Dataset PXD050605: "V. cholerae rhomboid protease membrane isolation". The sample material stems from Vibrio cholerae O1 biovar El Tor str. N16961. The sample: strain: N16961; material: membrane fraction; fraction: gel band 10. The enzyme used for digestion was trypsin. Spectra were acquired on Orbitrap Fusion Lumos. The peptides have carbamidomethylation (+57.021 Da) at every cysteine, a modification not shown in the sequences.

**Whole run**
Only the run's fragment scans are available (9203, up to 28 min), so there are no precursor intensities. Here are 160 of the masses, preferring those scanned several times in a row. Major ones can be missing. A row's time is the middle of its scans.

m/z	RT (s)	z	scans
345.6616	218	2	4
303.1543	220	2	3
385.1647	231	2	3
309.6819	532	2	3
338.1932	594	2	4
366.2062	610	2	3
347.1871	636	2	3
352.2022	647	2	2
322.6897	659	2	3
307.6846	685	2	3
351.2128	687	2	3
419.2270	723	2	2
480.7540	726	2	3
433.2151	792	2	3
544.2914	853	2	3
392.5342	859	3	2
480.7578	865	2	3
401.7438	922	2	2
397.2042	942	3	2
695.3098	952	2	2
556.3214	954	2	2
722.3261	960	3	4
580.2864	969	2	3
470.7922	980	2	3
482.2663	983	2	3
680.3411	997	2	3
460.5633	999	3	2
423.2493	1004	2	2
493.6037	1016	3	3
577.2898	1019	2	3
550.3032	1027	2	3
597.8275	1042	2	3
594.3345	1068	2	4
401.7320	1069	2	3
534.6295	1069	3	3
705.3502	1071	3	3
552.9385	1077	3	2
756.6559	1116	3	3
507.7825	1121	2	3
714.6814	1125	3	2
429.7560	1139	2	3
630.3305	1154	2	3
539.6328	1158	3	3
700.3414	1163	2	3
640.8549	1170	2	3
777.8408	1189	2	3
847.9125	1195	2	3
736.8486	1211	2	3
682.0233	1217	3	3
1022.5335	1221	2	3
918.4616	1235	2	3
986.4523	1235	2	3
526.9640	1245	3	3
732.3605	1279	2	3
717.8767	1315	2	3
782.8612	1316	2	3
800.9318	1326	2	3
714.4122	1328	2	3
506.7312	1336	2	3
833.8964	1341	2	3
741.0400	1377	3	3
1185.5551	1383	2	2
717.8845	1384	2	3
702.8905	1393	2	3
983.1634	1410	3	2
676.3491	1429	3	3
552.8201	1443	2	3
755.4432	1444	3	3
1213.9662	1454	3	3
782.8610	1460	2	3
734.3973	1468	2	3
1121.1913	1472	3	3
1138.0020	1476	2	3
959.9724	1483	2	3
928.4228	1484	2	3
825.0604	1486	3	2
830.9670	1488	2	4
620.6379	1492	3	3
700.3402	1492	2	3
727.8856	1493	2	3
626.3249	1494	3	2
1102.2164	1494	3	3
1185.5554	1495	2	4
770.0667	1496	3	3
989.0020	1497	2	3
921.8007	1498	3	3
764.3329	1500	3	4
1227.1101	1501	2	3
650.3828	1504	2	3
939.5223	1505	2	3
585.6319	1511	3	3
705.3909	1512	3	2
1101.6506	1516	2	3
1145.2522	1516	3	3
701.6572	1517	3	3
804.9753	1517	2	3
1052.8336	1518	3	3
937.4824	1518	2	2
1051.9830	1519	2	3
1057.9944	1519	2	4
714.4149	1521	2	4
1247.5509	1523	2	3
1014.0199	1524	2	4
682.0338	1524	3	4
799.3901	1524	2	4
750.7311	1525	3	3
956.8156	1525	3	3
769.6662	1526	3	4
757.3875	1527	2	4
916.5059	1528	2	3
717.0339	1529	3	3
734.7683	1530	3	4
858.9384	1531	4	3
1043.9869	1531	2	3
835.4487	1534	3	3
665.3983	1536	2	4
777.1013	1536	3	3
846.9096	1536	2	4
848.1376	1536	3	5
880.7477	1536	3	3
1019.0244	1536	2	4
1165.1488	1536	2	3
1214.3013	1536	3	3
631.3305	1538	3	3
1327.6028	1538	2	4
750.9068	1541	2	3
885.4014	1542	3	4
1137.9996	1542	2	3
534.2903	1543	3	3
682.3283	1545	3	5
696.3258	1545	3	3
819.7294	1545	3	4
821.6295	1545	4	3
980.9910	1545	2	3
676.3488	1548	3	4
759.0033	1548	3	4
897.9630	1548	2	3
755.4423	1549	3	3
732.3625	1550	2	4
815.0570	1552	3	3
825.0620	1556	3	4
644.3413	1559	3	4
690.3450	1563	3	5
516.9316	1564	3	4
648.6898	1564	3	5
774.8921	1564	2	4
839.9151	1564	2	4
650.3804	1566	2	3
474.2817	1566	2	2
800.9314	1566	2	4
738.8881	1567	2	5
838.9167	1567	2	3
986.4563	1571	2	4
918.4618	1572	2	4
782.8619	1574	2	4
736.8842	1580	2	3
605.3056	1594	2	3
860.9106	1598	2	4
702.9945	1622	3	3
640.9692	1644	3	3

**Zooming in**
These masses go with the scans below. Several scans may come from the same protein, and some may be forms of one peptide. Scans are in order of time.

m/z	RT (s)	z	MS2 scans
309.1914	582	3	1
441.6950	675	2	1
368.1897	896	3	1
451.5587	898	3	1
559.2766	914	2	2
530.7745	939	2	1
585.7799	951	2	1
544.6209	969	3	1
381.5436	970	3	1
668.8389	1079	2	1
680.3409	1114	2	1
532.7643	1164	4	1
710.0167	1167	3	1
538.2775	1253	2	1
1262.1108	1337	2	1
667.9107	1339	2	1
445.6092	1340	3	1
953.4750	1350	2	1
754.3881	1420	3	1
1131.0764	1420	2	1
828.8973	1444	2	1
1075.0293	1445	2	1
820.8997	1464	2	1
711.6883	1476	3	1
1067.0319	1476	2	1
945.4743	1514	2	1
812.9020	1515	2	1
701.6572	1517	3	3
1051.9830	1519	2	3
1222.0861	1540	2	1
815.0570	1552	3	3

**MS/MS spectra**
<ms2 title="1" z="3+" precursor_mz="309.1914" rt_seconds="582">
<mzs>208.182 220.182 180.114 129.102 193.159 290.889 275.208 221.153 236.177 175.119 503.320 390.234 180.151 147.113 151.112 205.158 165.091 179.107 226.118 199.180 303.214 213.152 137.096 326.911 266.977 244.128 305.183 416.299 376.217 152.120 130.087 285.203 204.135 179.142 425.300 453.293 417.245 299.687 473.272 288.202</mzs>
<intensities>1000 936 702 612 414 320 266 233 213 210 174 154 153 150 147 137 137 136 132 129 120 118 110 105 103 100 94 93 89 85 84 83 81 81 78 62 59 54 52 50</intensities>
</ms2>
Peak assignments: y1 at 147.113, y2 at 204.135, y3 at 305.183, y4 at 376.217, y5 at 473.272, b2 at 285.203, b4 at 453.293, b8(2+) at 390.234, y1-H2O at 129.102, y1-NH3 at 130.087, a4 at 425.300
Putative peptide: RKPAPATGK - good, 90%

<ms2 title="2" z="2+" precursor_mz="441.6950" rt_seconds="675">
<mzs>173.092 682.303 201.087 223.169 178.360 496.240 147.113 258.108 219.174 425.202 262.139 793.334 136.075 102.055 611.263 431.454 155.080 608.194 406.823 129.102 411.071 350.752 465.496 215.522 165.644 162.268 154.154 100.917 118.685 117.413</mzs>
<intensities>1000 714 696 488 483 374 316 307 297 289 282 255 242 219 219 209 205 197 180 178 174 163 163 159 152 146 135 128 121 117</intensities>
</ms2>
Peak assignments: y1 at 147.113, y2 at 262.139, y3 at 425.202, y4 at 496.240, y5 at 611.263, y6 at 682.303, b2 at 201.087, y1-H2O at 129.102, y7-H2O at 793.334, a2 at 173.092, internal ADA at 258.108, imm(E) at 102.055, imm(Y) at 136.075
Putative peptide: AEADAYDK - firm, 99%

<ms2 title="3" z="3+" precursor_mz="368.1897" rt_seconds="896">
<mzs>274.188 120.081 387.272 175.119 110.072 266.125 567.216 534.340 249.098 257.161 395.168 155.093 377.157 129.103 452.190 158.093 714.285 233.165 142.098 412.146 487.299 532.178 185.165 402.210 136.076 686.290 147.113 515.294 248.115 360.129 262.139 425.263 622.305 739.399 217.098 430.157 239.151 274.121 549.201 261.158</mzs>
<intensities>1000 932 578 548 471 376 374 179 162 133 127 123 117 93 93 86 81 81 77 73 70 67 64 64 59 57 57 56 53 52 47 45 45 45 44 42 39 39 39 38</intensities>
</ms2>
Peak assignments: y1 at 175.119, y3 at 425.263, y5 at 739.399, y1-NH3 at 158.093, imm(H) at 110.072
Putative peptide: HPEWQHLR - good, 90%

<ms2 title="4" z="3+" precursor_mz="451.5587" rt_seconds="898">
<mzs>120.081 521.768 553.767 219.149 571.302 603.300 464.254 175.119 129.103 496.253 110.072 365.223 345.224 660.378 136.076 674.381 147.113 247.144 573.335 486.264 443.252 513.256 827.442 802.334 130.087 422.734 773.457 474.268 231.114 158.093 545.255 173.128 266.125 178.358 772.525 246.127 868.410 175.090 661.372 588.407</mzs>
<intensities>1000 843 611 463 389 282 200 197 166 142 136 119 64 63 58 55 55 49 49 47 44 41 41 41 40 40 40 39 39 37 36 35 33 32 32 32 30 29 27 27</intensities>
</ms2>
Peak assignments: y1 at 175.119, y3 at 345.224, y4 at 474.268, y5 at 573.335, y6(2+) at 365.223, y7(2+) at 422.734, y8(2+) at 496.253, y9(2+) at 553.767, y10(2+) at 603.300, b2 at 247.144, y1-NH3 at 158.093, y7-NH3 at 827.442, y8-CH4SO(2+) at 464.254, y9-CH4SO(2+) at 521.768, y9-NH3(2+) at 545.255, y10-CH4SO(2+) at 571.302, a2 at 219.149, imm(F) at 120.081
Putative peptide: FVDM[Oxidation]DRVEAVR - firm, 99%

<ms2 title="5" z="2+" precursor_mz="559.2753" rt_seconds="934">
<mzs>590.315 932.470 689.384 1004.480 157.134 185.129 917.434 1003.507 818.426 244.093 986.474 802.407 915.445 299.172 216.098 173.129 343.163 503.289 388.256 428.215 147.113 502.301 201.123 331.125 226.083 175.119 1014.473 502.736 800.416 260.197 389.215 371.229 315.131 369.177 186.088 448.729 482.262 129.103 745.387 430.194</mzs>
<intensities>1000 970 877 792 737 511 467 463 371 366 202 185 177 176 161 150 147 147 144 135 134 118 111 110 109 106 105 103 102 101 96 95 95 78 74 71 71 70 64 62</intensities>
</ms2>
Peak assignments: nothing assigned
Putative peptide: no peptide assigned
Seems to contain ions of: LANEVSDQLK [z=2] - y1 at 147.113, b2 at 185.129, y2 at 260.197, b3 at 299.172, y3 at 388.256, b4 at 428.215, y5 at 590.315, y6 at 689.384, y7 at 818.426, y8 at 932.470, y9 at 1003.507

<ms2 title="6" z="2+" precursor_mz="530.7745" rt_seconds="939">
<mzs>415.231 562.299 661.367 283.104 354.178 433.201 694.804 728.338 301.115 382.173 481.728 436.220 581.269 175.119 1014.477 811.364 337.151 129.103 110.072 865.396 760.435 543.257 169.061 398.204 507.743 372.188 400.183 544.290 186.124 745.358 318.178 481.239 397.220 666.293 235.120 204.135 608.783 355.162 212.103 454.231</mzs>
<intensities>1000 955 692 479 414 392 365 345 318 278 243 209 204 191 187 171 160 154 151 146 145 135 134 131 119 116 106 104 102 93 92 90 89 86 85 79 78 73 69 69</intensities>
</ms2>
Peak assignments: y2 at 204.135, y3 at 318.178, y4 at 415.231, y5 at 562.299, y6 at 661.367, y7 at 760.435, b3 at 301.115, b4 at 400.183, y1-H2O at 129.103, y2-H2O at 186.124, y4-H2O at 397.220, y4-NH3 at 398.204, b2-H2O at 169.061, b3-H2O at 283.104, b4-H2O at 382.173, b5-H2O at 481.239, a4 at 372.188, internal PN at 212.103
Putative peptide: EGNVVFPNGK - firm, 99%

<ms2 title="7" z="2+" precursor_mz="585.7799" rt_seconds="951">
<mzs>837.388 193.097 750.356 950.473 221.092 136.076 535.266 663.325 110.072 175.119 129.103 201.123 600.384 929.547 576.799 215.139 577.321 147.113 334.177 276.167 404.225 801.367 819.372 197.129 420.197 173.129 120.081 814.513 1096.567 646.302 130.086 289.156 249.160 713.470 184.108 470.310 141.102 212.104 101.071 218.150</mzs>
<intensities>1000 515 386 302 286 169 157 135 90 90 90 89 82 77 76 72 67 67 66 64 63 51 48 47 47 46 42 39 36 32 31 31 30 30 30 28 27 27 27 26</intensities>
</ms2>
Peak assignments: y1 at 175.119, y2 at 276.167, y3 at 404.225, y4 at 535.266, y5 at 663.325, y6 at 750.356, y7 at 837.388, y8 at 950.473, b2 at 221.092, b3 at 334.177, y5-NH3 at 646.302, y7-H2O at 819.372, a2 at 193.097, internal LS-CO at 173.129, internal LS at 201.123, imm(Q) at 101.071, imm(Y) at 136.076
Putative peptide: GYLSSQMQTR - firm, 99%

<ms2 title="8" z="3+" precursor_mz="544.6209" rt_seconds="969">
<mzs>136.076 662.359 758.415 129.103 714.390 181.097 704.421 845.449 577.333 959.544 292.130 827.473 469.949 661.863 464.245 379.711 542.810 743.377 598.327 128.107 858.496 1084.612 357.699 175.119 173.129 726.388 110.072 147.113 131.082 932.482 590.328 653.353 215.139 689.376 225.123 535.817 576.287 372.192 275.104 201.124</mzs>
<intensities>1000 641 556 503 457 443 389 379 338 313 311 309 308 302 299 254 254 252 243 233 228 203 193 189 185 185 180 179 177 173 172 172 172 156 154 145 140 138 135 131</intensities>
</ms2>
Peak assignments: y1 at 175.119, y4 at 464.245, y5 at 577.333, y6 at 714.390, y6(2+) at 357.699, y7 at 827.473, y10 at 1084.612, y10(2+) at 542.810, b2 at 292.130, y11-NH3(2+) at 598.327, y12-H2O(2+) at 661.863, y12-NH3(2+) at 662.359, y13-NH3(2+) at 726.388, b2-NH3 at 275.104, internal TV-CO at 173.129, internal TV at 201.124, internal IT at 215.139, imm(H) at 110.072, imm(Y) at 136.076
Putative peptide: YQQQGTVLHITSTR - firm, 99%

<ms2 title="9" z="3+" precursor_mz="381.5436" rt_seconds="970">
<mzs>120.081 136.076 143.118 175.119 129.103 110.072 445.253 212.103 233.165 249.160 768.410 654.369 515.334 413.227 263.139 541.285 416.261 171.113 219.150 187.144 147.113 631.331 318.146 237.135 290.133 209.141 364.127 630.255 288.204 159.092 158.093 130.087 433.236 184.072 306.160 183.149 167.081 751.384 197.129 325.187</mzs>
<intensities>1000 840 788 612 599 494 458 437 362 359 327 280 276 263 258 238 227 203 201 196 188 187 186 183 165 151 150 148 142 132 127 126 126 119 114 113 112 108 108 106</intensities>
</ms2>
Peak assignments: y1 at 147.113, y7(2+) at 413.227, b2 at 171.113, y1-H2O at 129.103, y1-NH3 at 130.087, a2 at 143.118, imm(H) at 110.072, imm(F) at 120.081
Putative peptide: AVFIEHDIAK - good, 85%

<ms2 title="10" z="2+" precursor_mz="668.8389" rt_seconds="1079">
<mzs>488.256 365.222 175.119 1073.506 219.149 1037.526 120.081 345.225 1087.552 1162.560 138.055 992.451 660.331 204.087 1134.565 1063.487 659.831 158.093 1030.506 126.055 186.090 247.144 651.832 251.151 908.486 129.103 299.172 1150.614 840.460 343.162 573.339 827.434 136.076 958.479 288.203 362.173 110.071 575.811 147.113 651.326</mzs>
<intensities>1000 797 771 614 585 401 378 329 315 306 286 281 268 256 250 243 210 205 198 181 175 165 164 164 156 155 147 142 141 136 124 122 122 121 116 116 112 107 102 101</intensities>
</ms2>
Relative to scan 4, this peptide measures about 15.99 Da lighter. Shared peaks include that scan's b2, y1, y3, y5 and y6(2+). Moved by the same mass, divided by the ion's charge: that scan's y8(2+) to 488.256.
Peak assignments: y1 at 175.119, y3 at 345.225, y5 at 573.339, y6(2+) at 365.222, y8(2+) at 488.256, b2 at 247.144, b3 at 362.173, b8 at 992.451, b9 at 1063.487, b10 at 1162.560, y1-NH3 at 158.093, y7-NH3 at 827.434, y8-NH3 at 958.479, y9-NH3 at 1073.506, a2 at 219.149, a10 at 1134.565, precursor-H2O(2+) at 659.831, precursor-NH3(2+) at 660.331, imm(F) at 120.081
Putative peptide: FVDMDRVEAVR - firm, 99%

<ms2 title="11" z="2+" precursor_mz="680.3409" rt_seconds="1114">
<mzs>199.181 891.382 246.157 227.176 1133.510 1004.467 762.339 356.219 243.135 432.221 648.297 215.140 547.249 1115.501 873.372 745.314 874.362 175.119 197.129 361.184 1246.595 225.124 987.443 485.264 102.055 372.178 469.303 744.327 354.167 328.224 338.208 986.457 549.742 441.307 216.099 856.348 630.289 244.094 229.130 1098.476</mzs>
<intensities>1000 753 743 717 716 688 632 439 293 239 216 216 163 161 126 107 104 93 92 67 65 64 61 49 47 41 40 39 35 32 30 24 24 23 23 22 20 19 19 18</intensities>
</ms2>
Peak assignments: y1 at 175.119, y2 at 246.157, y3 at 361.184, y4 at 432.221, y5 at 547.249, y6 at 648.297, y7 at 762.339, y8 at 891.382, y9 at 1004.467, y10 at 1133.510, y11 at 1246.595, b2 at 227.176, b3 at 356.219, b4 at 469.303, y2-NH3 at 229.130, y6-H2O at 630.289, y7-H2O at 744.327, y7-NH3 at 745.314, y8-H2O at 873.372, y8-NH3 at 874.362, y9-H2O at 986.457, y9-NH3 at 987.443, y10-H2O at 1115.501, b3-H2O at 338.208, a2 at 199.181, a3 at 328.224, a4 at 441.307, internal LE-CO at 215.140, internal NT at 216.099, internal LE-H2O at 225.124, internal LE at 243.135, internal EN at 244.094, internal ELE-H2O at 354.167, internal ELE at 372.178, internal LELE at 485.264, imm(E) at 102.055
Putative peptide: LLELENTDADAR - firm, 99%

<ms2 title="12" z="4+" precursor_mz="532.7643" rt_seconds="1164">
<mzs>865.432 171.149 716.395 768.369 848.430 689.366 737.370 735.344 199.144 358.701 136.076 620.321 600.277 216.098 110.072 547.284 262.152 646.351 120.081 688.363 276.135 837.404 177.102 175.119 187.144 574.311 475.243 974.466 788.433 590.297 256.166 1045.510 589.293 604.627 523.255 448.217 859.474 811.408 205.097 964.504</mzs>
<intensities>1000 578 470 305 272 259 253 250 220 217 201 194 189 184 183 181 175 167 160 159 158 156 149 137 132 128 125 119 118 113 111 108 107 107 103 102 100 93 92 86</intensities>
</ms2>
Peak assignments: y1 at 175.119, y6 at 811.408, y7 at 974.466, y8 at 1045.510, y8(2+) at 523.255, y13(2+) at 837.404, b5-H2O(2+) at 276.135, imm(H) at 110.072, imm(F) at 120.081, imm(Y) at 136.076
Putative peptide: IGFHNTYHLAYEQEHLR - good, 90%

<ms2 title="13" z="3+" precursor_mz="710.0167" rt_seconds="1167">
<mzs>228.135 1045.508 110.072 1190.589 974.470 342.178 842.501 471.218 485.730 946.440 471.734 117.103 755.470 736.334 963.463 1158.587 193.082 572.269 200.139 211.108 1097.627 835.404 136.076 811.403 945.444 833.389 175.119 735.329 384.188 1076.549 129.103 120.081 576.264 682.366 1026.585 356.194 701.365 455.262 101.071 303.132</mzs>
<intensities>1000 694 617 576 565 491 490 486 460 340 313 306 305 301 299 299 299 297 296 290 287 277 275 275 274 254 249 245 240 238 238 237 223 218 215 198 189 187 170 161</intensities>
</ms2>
The same neutral mass as scan 12, at another charge and at about the same time. Recurring here: that scan's y1, y6, y7 and y8.
Peak assignments: y1 at 175.119, y5 at 682.366, y6 at 811.403, y7 at 974.470, y8 at 1045.508, y9 at 1158.587, b7 at 833.389, b8(2+) at 485.730, imm(Q) at 101.071, imm(H) at 110.072, imm(F) at 120.081, imm(Y) at 136.076
Putative peptide: IGFHNTYHLAYEQEHLR - good, 90%

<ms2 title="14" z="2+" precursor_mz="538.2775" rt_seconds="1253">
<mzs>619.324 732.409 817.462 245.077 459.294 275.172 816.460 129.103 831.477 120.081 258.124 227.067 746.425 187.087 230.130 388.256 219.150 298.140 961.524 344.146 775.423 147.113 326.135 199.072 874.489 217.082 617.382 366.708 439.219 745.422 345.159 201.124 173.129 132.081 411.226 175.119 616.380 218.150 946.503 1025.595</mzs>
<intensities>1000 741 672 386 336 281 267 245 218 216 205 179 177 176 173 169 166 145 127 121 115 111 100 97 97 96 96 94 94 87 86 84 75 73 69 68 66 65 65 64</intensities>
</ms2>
Peak assignments: y1 at 147.113, y2 at 218.150, y3 at 275.172, y4 at 388.256, y5 at 459.294, y6 at 619.324, y7 at 732.409, y7(2+) at 366.708, y8 at 831.477, y9 at 946.503, b2 at 245.077, b3 at 344.146, y1-H2O at 129.103, y2-NH3 at 201.124, b2-H2O at 227.067, b3-H2O at 326.135, b4-H2O at 439.219, a2 at 217.082, internal LCA at 345.159
Putative peptide: EDVLCALGAK - firm, 99%

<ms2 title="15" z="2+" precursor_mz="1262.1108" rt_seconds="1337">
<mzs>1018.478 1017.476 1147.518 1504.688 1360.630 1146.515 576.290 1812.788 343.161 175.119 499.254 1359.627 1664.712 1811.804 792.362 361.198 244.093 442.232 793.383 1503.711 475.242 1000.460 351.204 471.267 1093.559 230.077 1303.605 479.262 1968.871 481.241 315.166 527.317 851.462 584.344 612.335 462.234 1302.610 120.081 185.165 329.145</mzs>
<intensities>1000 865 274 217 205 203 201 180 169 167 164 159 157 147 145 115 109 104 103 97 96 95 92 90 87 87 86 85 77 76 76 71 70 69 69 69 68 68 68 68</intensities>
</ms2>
Peak assignments: y3 at 351.204, y4 at 479.262, y8 at 851.462, y10 at 1093.559, b2 at 244.093, y4-NH3 at 462.234, imm(F) at 120.081
Putative peptide: DQLNFQNNDELVNQSTAIQFGK - tentative, 60%
Further peaks fit a co-eluting peptide: VLDGGIGVFCGSGGVEPQSETNWR [z=2] - y1 at 175.119, y2 at 361.198, b5 at 442.232, y3 at 475.242, y4 at 576.290, b7 at 612.335, y6 at 792.362, y8 at 1017.476, y9 at 1146.515, y11 at 1302.610, y12 at 1359.627

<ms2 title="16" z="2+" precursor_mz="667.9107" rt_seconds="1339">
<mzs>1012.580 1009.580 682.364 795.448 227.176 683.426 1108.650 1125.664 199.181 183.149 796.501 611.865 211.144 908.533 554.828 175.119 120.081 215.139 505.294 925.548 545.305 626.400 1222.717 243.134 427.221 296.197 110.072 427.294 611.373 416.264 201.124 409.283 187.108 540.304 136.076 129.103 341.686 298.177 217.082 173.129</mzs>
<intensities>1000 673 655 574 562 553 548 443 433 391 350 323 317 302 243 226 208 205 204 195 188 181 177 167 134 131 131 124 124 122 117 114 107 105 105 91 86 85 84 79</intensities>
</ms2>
Peak assignments: y1 at 175.119, y3 at 416.264, y4 at 545.305, y5 at 682.364, y5(2+) at 341.686, y6 at 795.448, y7 at 908.533, y8 at 1009.580, y8(2+) at 505.294, y9 at 1108.650, y9(2+) at 554.828, y10(2+) at 611.373, b2 at 227.176, b4 at 427.294, b4-H2O at 409.283, a2 at 199.181, internal VT-CO at 173.129, internal VT at 201.124, internal TL at 215.139, internal EL at 243.134, imm(H) at 110.072
Putative peptide: ILVTLLHELQR - tentative, 50%; ILVTLIHELQR - tentative, 50%
Leucine and isoleucine cannot be told apart here.

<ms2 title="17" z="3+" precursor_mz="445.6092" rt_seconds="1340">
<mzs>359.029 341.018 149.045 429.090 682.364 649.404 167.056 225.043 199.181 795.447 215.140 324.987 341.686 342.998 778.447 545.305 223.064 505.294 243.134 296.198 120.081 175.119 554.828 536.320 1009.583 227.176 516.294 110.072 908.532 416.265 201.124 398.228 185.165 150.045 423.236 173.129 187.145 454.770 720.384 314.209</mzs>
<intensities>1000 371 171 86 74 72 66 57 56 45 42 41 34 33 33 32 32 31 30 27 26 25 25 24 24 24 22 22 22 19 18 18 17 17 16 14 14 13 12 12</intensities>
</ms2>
Peak assignments: y1 at 175.119, y3 at 416.265, y4 at 545.305, y5 at 682.364, y5(2+) at 341.686, y6 at 795.447, y6(2+) at 398.228, y7 at 908.532, y7(2+) at 454.770, y8 at 1009.583, y8(2+) at 505.294, y9(2+) at 554.828, b2 at 227.176, a2 at 199.181, imm(H) at 110.072
Putative peptide: ILVTLLHELQR - tentative, 50%; ILVTLIHELQR - tentative, 50%
Leucine and isoleucine cannot be told apart here.
Further peaks fit a co-eluting peptide: LELLTFR [z=2] - b2 at 243.134, y3 at 423.236, y4 at 536.320, y5 at 649.404, y6 at 778.447

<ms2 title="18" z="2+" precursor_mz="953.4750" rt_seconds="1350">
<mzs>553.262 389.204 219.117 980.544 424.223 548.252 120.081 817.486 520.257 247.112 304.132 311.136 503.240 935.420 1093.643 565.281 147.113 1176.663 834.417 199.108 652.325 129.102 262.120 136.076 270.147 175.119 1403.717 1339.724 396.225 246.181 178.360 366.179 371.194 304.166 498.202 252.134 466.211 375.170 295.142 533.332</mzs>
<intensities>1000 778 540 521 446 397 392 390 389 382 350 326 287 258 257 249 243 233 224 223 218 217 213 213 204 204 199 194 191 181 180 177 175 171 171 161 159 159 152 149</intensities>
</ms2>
Peak assignments: y1 at 147.113, y2 at 246.181, y5 at 533.332, y8 at 817.486, y9 at 980.544, y10 at 1093.643, y12 at 1403.717, b2 at 247.112, b3 at 304.132, b4 at 375.170, y1-H2O at 129.102, y11-CH4SO at 1176.663, y12-CH4SO at 1339.724, a2 at 219.117, imm(Y) at 136.076
Putative peptide: M[Oxidation]VGAQYM[Oxidation]LYGNLSSIVK - firm, 99%

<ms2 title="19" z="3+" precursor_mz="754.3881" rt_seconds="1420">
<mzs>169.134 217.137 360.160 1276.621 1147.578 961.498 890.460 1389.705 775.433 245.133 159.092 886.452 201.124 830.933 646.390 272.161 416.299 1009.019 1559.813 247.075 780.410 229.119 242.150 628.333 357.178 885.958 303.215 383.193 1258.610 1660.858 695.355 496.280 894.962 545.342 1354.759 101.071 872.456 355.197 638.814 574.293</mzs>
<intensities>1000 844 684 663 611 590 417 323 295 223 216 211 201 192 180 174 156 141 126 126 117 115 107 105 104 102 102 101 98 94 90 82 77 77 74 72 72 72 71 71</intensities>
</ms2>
Peak assignments: y2 at 303.215, y3 at 416.299, y4 at 545.342, y5 at 646.390, y6 at 775.433, y7 at 890.460, y8 at 961.498, y9 at 1147.578, y9(2+) at 574.293, y10 at 1276.621, y10(2+) at 638.814, y11 at 1389.705, y11(2+) at 695.355, y13 at 1559.813, y13(2+) at 780.410, y14 at 1660.858, y14(2+) at 830.933, y15(2+) at 894.962, y17(2+) at 1009.019, b2 at 245.133, b3 at 360.160, b8 at 872.456, y10-H2O at 1258.610, y15-H2O(2+) at 885.958, y15-NH3(2+) at 886.452, a2 at 217.137, internal DL-CO at 201.124, internal DL at 229.119, internal LQ at 242.150, internal MD at 247.075, internal TGL at 272.161, internal DLQ at 357.178, imm(Q) at 101.071, imm(W) at 159.092
Putative peptide: LMDLQTGLIEWADETEIRK - firm, 99%

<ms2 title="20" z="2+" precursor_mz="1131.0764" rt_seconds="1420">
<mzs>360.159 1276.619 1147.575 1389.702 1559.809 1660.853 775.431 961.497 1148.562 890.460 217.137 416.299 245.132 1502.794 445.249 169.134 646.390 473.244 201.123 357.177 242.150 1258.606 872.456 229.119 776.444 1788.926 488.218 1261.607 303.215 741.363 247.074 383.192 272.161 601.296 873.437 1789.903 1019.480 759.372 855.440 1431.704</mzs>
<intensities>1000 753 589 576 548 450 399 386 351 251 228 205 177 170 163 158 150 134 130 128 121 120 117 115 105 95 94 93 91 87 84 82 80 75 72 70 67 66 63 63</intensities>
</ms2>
The same neutral mass as scan 19, at another charge and at about the same time. Recurring here: scan 19's y6, y7, y8, y9, y10, y11, y13 and y14.
Peak assignments: y2 at 303.215, y3 at 416.299, y5 at 646.390, y6 at 775.431, y7 at 890.460, y8 at 961.497, y9 at 1147.575, y10 at 1276.619, y11 at 1389.702, y12 at 1502.794, y13 at 1559.809, y14 at 1660.853, y15 at 1788.926, b2 at 245.132, b3 at 360.159, b4 at 473.244, b7 at 759.372, b8 at 872.456, y7-NH3 at 873.437, y10-H2O at 1258.606, b7-H2O at 741.363, a2 at 217.137, a4 at 445.249, internal DL-CO at 201.123, internal DL at 229.119, internal LQ at 242.150, internal MD at 247.074, internal TGL at 272.161, internal DLQ at 357.177, internal MDLQ at 488.218
Putative peptide: LMDLQTGLIEWADETEIRK - firm, 99%

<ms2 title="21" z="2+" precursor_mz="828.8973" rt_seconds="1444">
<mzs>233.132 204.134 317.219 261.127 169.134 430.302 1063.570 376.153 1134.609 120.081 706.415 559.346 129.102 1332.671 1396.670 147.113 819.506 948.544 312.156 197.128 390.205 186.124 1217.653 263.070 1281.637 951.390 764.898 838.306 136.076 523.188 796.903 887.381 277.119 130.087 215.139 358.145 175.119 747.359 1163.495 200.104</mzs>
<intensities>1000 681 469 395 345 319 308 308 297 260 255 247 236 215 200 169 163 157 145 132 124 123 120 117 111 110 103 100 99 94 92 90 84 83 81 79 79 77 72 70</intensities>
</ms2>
Peak assignments: y1 at 147.113, y2 at 204.134, y3 at 317.219, y4 at 430.302, y5 at 559.346, y6 at 706.415, y7 at 819.506, y8 at 948.544, y9 at 1063.570, y10 at 1134.609, y11 at 1281.637, y12 at 1396.670, b2 at 261.127, b3 at 376.153, b4 at 523.188, b7 at 838.306, b8 at 951.390, y1-H2O at 129.102, y1-NH3 at 130.087, y2-H2O at 186.124, y12-CH4SO at 1332.671, b2-CH4SO at 197.128, b3-CH4SO at 312.156, b3-H2O at 358.145, b8-CH4SO at 887.381, b10-CH4SO at 1163.495, a2 at 233.132, precursor-CH4SO(2+) at 796.903, internal DM[Oxidation] at 263.070, internal FE at 277.119, internal ELF at 390.205, imm(F) at 120.081
Putative peptide: M[Oxidation]LDM[Oxidation]ADELFELLGK - firm, 99%

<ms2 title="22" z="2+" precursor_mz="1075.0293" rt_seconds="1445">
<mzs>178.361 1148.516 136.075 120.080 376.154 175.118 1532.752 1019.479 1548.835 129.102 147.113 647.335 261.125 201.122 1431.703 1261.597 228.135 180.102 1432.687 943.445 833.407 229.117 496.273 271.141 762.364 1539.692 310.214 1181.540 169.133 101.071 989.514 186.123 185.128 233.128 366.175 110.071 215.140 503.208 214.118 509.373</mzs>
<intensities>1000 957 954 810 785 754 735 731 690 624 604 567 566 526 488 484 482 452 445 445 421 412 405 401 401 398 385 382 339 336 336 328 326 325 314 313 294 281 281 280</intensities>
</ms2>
Peak assignments: y1 at 175.118, y5 at 647.335, y6 at 762.364, y7 at 833.407, y8 at 1019.479, y9 at 1148.516, y10 at 1261.597, y12 at 1431.703, y13 at 1532.752, b2 at 261.125, b3 at 376.154, a2 at 233.128, imm(Q) at 101.071
Putative peptide: LM[Oxidation]DLQTGLIEWADETEIR - firm, 99%

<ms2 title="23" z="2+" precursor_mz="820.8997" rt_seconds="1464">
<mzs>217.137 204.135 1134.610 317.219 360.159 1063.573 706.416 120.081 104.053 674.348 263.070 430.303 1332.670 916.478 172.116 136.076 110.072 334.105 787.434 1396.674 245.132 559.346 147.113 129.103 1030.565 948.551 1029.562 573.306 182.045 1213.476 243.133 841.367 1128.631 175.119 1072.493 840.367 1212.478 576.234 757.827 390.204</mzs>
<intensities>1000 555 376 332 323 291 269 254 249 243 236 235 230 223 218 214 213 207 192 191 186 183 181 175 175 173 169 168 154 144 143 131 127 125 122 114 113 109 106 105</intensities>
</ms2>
Against scan 21, this peptide measures about 16.00 Da lighter. Recurring here: scan 21's y3, y4, y5, y6, y8, y9, y10 and y12. Shifted by that mass: that scan's b2 to 245.132, b3 to 360.159.
Peak assignments: y1 at 147.113, y2 at 204.135, y3 at 317.219, y4 at 430.303, y5 at 559.346, y6 at 706.416, y8 at 948.551, y9 at 1063.573, y10 at 1134.610, y12 at 1396.674, b2 at 245.132, b3 at 360.159, y1-H2O at 129.103, y12-CH4SO at 1332.670, a2 at 217.137, internal EL at 243.133, internal DM[Oxidation] at 263.070, internal DM[Oxidation]A at 334.105, internal ELF at 390.204, imm(M) at 104.053, imm(F) at 120.081
Putative peptide: MLDM[Oxidation]ADELFELLGK - firm, 99%
Further peaks fit a co-eluting peptide: HSIMENQMDGSVVLEITAETPR [z=3] - y1 at 175.119, y6 at 674.348, y7 at 787.434, b7 at 840.367, y8 at 916.478, y9 at 1029.562, y10 at 1128.631

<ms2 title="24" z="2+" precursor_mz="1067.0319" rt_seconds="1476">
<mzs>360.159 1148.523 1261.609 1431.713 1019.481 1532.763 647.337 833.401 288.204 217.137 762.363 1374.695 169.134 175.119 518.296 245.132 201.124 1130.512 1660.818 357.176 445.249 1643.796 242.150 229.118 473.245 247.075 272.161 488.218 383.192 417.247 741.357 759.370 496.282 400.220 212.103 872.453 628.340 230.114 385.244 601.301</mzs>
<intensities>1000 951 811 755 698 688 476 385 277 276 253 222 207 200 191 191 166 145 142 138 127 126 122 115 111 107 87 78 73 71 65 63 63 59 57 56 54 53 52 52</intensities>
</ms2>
Compared with scan 22, this peptide measures about 15.99 Da lighter. The peaks in common include that scan's y5, y6, y7, y8, y9, y10, y12 and y13. Moved by the same mass: that scan's b2 to 245.132, b3 to 360.159.
Peak assignments: y1 at 175.119, y2 at 288.204, y3 at 417.247, y4 at 518.296, y5 at 647.337, y6 at 762.363, y7 at 833.401, y8 at 1019.481, y9 at 1148.523, y10 at 1261.609, y11 at 1374.695, y12 at 1431.713, y13 at 1532.763, y14 at 1660.818, b2 at 245.132, b3 at 360.159, b4 at 473.245, b5 at 601.301, b7 at 759.370, b8 at 872.453, y3-NH3 at 400.220, y9-H2O at 1130.512, y14-NH3 at 1643.796, b7-H2O at 741.357, a2 at 217.137, a4 at 445.249, internal DL-CO at 201.124, internal QT-H2O at 212.103, internal DL at 229.118, internal QT at 230.114, internal LQ at 242.150, internal MD at 247.075, internal TGL at 272.161, internal DLQ at 357.176, internal TGLI at 385.244, internal MDLQ at 488.218
Putative peptide: LMDLQTGLIEWADETEIR - firm, 99%

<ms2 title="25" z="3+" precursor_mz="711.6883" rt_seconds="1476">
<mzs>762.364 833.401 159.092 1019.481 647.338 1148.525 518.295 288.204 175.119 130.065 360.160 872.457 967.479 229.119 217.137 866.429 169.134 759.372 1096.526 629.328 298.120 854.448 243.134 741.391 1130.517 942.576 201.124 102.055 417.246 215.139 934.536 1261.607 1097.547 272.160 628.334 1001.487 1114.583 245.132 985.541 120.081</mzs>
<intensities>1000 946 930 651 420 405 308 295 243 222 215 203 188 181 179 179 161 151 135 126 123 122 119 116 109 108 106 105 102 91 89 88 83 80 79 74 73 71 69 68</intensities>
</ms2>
The same neutral mass as scan 24, at another charge and at about the same time. Shared peaks include scan 24's y3, y4, y5, y6, y7, y8, y9 and y10.
Peak assignments: y1 at 175.119, y2 at 288.204, y3 at 417.246, y4 at 518.295, y5 at 647.338, y6 at 762.364, y7 at 833.401, y8 at 1019.481, y9 at 1148.525, y10 at 1261.607, b2 at 245.132, b3 at 360.160, b7 at 759.372, b8 at 872.457, b9 at 985.541, b10 at 1114.583, y5-H2O at 629.328, y9-H2O at 1130.517, b8-H2O at 854.448, b10-NH3 at 1097.547, a2 at 217.137, internal DL-CO at 201.124, internal IE-CO at 215.139, internal DL at 229.119, internal IE at 243.134, internal TGL at 272.160, imm(E) at 102.055, imm(W) at 159.092
Putative peptide: LMDLQTGLIEWADETEIR - firm, 99%

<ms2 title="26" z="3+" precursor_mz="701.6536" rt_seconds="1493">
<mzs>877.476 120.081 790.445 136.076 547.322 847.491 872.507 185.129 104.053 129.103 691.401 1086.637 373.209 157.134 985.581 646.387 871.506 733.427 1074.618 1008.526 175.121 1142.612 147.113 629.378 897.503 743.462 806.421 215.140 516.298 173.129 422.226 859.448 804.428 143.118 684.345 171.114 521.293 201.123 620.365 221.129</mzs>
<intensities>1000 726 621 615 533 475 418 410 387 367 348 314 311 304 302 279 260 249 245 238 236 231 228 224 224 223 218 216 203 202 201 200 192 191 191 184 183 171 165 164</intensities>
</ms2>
Peak assignments: y1 at 175.121, y5 at 547.322, y6 at 646.387, y7 at 733.427, y8 at 790.445, y9 at 877.476, y10 at 1008.526, b2 at 185.129, a2 at 157.134, internal SAIT at 373.209, imm(M) at 104.053
Putative peptide: IAAEMVDSMM[Oxidation]MSGSVSAITR - speculative, 35%; IAAEMVDSM[Oxidation]MMSGSVSAITR - speculative, 30%; IAAEM[Oxidation]VDSMMMSGSVSAITR - speculative, 20%
Localization is not certain.

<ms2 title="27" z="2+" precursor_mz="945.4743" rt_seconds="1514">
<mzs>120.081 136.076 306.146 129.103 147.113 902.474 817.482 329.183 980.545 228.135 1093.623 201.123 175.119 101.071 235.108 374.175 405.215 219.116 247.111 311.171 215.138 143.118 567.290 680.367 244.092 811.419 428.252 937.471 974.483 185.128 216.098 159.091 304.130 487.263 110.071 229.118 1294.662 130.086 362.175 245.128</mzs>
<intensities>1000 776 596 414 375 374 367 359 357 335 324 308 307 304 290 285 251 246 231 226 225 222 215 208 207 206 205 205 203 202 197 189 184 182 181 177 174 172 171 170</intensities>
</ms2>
Against scan 18, this peptide measures about 16.00 Da lighter. Recurring here: scan 18's b2, b3, y1, y8, y9 and y10.
Peak assignments: y1 at 147.113, y8 at 817.482, y9 at 980.545, y10 at 1093.623, b2 at 247.111, b3 at 304.130, y1-H2O at 129.103, y1-NH3 at 130.086, b4-CH4SO at 311.171, a2 at 219.116, internal VGA at 228.135, imm(Q) at 101.071, imm(Y) at 136.076
Putative peptide: M[Oxidation]VGAQYMLYGNLSSIVK - fair, 80%; MVGAQYM[Oxidation]LYGNLSSIVK - speculative, 10%
Localization is not certain.

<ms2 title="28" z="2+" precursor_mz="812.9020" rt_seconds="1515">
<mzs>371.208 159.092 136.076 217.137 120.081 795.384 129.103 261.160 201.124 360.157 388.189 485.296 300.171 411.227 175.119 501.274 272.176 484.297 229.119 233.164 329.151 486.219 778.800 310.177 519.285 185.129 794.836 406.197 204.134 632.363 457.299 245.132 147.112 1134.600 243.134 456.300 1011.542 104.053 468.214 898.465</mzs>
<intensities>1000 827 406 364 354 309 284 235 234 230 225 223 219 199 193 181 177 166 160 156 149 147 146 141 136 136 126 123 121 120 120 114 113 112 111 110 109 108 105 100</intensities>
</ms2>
Relative to scan 23, this peptide measures about 16.00 Da lighter. Shared peaks include that scan's b2, b3, y1, y2 and y10.
Peak assignments: y1 at 147.112, y2 at 204.134, y10 at 1134.600, b2 at 245.132, b3 at 360.157, y1-H2O at 129.103, a2 at 217.137, imm(M) at 104.053, imm(F) at 120.081
Putative peptide: MLDMADELFELLGK - good, 90%

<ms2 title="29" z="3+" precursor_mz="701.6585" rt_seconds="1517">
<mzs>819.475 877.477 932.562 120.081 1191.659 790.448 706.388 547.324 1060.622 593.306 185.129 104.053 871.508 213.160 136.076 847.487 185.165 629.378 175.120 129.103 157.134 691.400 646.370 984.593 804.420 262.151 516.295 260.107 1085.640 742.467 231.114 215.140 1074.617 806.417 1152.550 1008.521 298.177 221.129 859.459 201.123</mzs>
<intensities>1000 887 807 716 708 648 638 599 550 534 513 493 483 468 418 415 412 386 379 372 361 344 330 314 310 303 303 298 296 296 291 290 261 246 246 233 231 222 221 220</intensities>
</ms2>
Peak assignments: y1 at 175.120, y5 at 547.324, y8 at 790.448, y9 at 877.477, y10 at 1008.521, b2 at 185.129, a2 at 157.134, imm(M) at 104.053
Putative peptide: IAAEMVDSMM[Oxidation]MSGSVSAITR - speculative, 35%; IAAEMVDSM[Oxidation]MMSGSVSAITR - speculative, 30%; IAAEM[Oxidation]VDSMMMSGSVSAITR - speculative, 25%
Localization is not certain.
Further peaks fit a co-eluting peptide: LVMQLLLAFAER [z=2] - b2 at 213.160, y5 at 593.306, y6 at 706.388, y7 at 819.475, y8 at 932.562, y9 at 1060.622, y10 at 1191.659

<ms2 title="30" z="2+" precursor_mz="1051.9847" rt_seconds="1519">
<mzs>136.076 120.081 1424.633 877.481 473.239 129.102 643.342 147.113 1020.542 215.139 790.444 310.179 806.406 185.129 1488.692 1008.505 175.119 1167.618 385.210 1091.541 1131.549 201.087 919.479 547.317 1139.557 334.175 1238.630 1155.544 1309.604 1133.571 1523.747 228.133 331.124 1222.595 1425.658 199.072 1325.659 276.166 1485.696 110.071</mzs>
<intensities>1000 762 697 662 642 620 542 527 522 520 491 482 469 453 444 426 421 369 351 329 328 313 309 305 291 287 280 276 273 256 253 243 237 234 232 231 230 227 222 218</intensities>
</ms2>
Peak assignments: y1 at 175.119, y2 at 276.166, y5 at 547.317, y8 at 790.444, y9 at 877.481, y10 at 1008.505, y11 at 1139.557, b2 at 185.129, b4 at 385.210, y12-CH4SO at 1222.595
Putative peptide: IAAEMVDSM[Oxidation]MMSGSVSAITR - tentative, 60%; IAAEM[Oxidation]VDSMMMSGSVSAITR - speculative, 15%; IAAEMVDSMM[Oxidation]MSGSVSAITR - speculative, 15%
Localization is not certain.

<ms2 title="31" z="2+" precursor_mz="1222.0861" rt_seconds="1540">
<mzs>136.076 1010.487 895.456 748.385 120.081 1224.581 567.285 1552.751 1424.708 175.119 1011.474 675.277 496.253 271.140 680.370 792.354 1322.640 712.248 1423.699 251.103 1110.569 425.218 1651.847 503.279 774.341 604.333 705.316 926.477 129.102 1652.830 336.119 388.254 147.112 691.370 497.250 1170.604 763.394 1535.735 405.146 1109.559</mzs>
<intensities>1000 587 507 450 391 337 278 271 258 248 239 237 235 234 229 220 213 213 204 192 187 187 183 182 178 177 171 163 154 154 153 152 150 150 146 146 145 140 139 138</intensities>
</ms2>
Peak assignments: y1 at 147.112, y3 at 388.254, y4 at 503.279, y5 at 604.333, y6 at 691.370, y7 at 748.385, y8 at 895.456, y9 at 1010.487, y10 at 1109.559, y12 at 1322.640, y13 at 1423.699, y14 at 1552.751, y15 at 1651.847, b8 at 792.354, y1-H2O at 129.102, y14-NH3 at 1535.735, b8-H2O at 774.341, internal SY at 251.103, internal AQA at 271.140, internal YGD at 336.119, imm(F) at 120.081, imm(Y) at 136.076, y10 M+1 at 1110.569, y13 M+1 at 1424.708
Putative peptide: VSYGDAQAVETVNVDFGSTDLQK - firm, 99%

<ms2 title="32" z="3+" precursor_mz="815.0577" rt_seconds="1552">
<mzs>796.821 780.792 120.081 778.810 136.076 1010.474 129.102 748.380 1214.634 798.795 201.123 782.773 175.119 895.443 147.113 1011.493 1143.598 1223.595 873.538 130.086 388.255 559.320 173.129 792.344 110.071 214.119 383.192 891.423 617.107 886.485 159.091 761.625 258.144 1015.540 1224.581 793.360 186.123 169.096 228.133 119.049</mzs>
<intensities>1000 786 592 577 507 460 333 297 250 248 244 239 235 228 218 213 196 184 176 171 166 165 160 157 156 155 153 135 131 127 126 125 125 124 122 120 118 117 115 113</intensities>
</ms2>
Same neutral mass as scan 31, at another charge and at about the same time. Recurring here: scan 31's b8, y1, y3, y7, y8 and y9.
Peak assignments: y1 at 147.113, y3 at 388.255, y7 at 748.380, y8 at 895.443, y9 at 1010.474, y11 at 1223.595, b8 at 792.344, b9 at 891.423, y1-H2O at 129.102, y1-NH3 at 130.086, y2-NH3 at 258.144, b2-H2O at 169.096, imm(F) at 120.081, imm(Y) at 136.076
Putative peptide: VSYGDAQAVETVNVDFGSTDLQK - good, 90%

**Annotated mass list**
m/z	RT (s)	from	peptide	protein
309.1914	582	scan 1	RKPAPATGK	DNA damage-inducible gene in SOS regulon, dependent on cyclic AMP and H-NS (Q9KPP0)
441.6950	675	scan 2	AEADAYDK	DNA damage-inducible gene in SOS regulon, dependent on cyclic AMP and H-NS (Q9KPP0)
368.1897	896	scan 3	HPEWQHLR	N-acetyltransferase domain-containing protein (Q9KNC2)
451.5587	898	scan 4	FVDM[Oxidation]DRVEAVR	Penicillin-binding protein activator LpoB (Q9KQV4)
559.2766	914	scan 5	unknown	-
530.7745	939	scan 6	EGNVVFPNGK	Uncharacterized protein (Q9KSU8)
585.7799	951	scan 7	GYLSSQMQTR	Uncharacterized protein (Q9KSU8)
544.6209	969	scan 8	YQQQGTVLHITSTR	N-acetyltransferase domain-containing protein (Q9KNC2)
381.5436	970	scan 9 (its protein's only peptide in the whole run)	AVFIEHDIAK	RelB protein (Q9K3D4) (rests on one peptide)
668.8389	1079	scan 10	FVDMDRVEAVR	Penicillin-binding protein activator LpoB (Q9KQV4)
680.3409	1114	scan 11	LLELENTDADAR	DUF2802 domain-containing protein (Q9KQE2)
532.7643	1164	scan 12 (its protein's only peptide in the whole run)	IGFHNTYHLAYEQEHLR	DUF3081 domain-containing protein (Q9KKS6) (rests on one peptide)
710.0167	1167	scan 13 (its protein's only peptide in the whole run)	IGFHNTYHLAYEQEHLR	DUF3081 domain-containing protein (Q9KKS6) (rests on one peptide)
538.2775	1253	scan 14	EDVLCALGAK	DNA damage-inducible gene in SOS regulon, dependent on cyclic AMP and H-NS (Q9KPP0)
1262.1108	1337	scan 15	DQLNFQNNDELVNQSTAIQFGK (uncertain)	Penicillin-binding protein activator LpoB (Q9KQV4), if the peptide is right
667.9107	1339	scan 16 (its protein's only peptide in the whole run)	ILVTLLHELQR (I or L uncertain)	Acetyl-CoA acetyltransferase (Q9KLQ2) (rests on one peptide)
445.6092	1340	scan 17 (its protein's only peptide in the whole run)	ILVTLLHELQR (I or L uncertain)	Acetyl-CoA acetyltransferase (Q9KLQ2) (rests on one peptide)
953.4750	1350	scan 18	M[Oxidation]VGAQYM[Oxidation]LYGNLSSIVK	Penicillin-binding protein activator LpoB (Q9KQV4)
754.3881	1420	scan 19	LMDLQTGLIEWADETEIRK	Penicillin-binding protein activator LpoB (Q9KQV4)
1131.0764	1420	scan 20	LMDLQTGLIEWADETEIRK	Penicillin-binding protein activator LpoB (Q9KQV4)
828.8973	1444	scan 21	M[Oxidation]LDM[Oxidation]ADELFELLGK	DNA damage-inducible gene in SOS regulon, dependent on cyclic AMP and H-NS (Q9KPP0)
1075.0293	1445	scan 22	LM[Oxidation]DLQTGLIEWADETEIR	Penicillin-binding protein activator LpoB (Q9KQV4)
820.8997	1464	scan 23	MLDM[Oxidation]ADELFELLGK	DNA damage-inducible gene in SOS regulon, dependent on cyclic AMP and H-NS (Q9KPP0)
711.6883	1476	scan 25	LMDLQTGLIEWADETEIR	Penicillin-binding protein activator LpoB (Q9KQV4)
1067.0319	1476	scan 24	LMDLQTGLIEWADETEIR	Penicillin-binding protein activator LpoB (Q9KQV4)
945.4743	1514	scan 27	M[Oxidation]VGAQYMLYGNLSSIVK (site uncertain)	Penicillin-binding protein activator LpoB (Q9KQV4)
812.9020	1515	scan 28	MLDMADELFELLGK	DNA damage-inducible gene in SOS regulon, dependent on cyclic AMP and H-NS (Q9KPP0)
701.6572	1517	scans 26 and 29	IAAEMVDSMM[Oxidation]MSGSVSAITR (site uncertain)	Penicillin-binding protein activator LpoB (Q9KQV4)
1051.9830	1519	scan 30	IAAEMVDSM[Oxidation]MMSGSVSAITR (site uncertain)	Penicillin-binding protein activator LpoB (Q9KQV4)
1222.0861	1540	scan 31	VSYGDAQAVETVNVDFGSTDLQK	Penicillin-binding protein activator LpoB (Q9KQV4)
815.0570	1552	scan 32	VSYGDAQAVETVNVDFGSTDLQK	Penicillin-binding protein activator LpoB (Q9KQV4)

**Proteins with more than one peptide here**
- Scans 1, 2, 14, 21, 23 and 28: 4 peptides of DNA damage-inducible gene in SOS regulon, dependent on cyclic AMP and H-NS (VC_2326, Q9KPP0). These scans cover residues 23-44 and 66-84 of its 102 residues.
- Scans 3 and 8: 2 peptides of N-acetyltransferase domain-containing protein (VC_A0043, Q9KNC2). These scans cover residues 28-41 and 84-91 of its 94 residues.
- Scans 4, 10, 18, 19, 20, 22, 24, 25, 26, 27, 29, 30, 31 and 32: 6 peptides of Penicillin-binding protein activator LpoB (VC_1894, Q9KQV4). These scans cover residues 22-64, 104-114, 137-153 and 169-187 of its 196 residues. Scan 15 may belong here too.
- Scans 6 and 7: 2 peptides of Uncharacterized protein (VC_1158, Q9KSU8). These scans cover residues 54-63 and 396-405 of its 421 residues.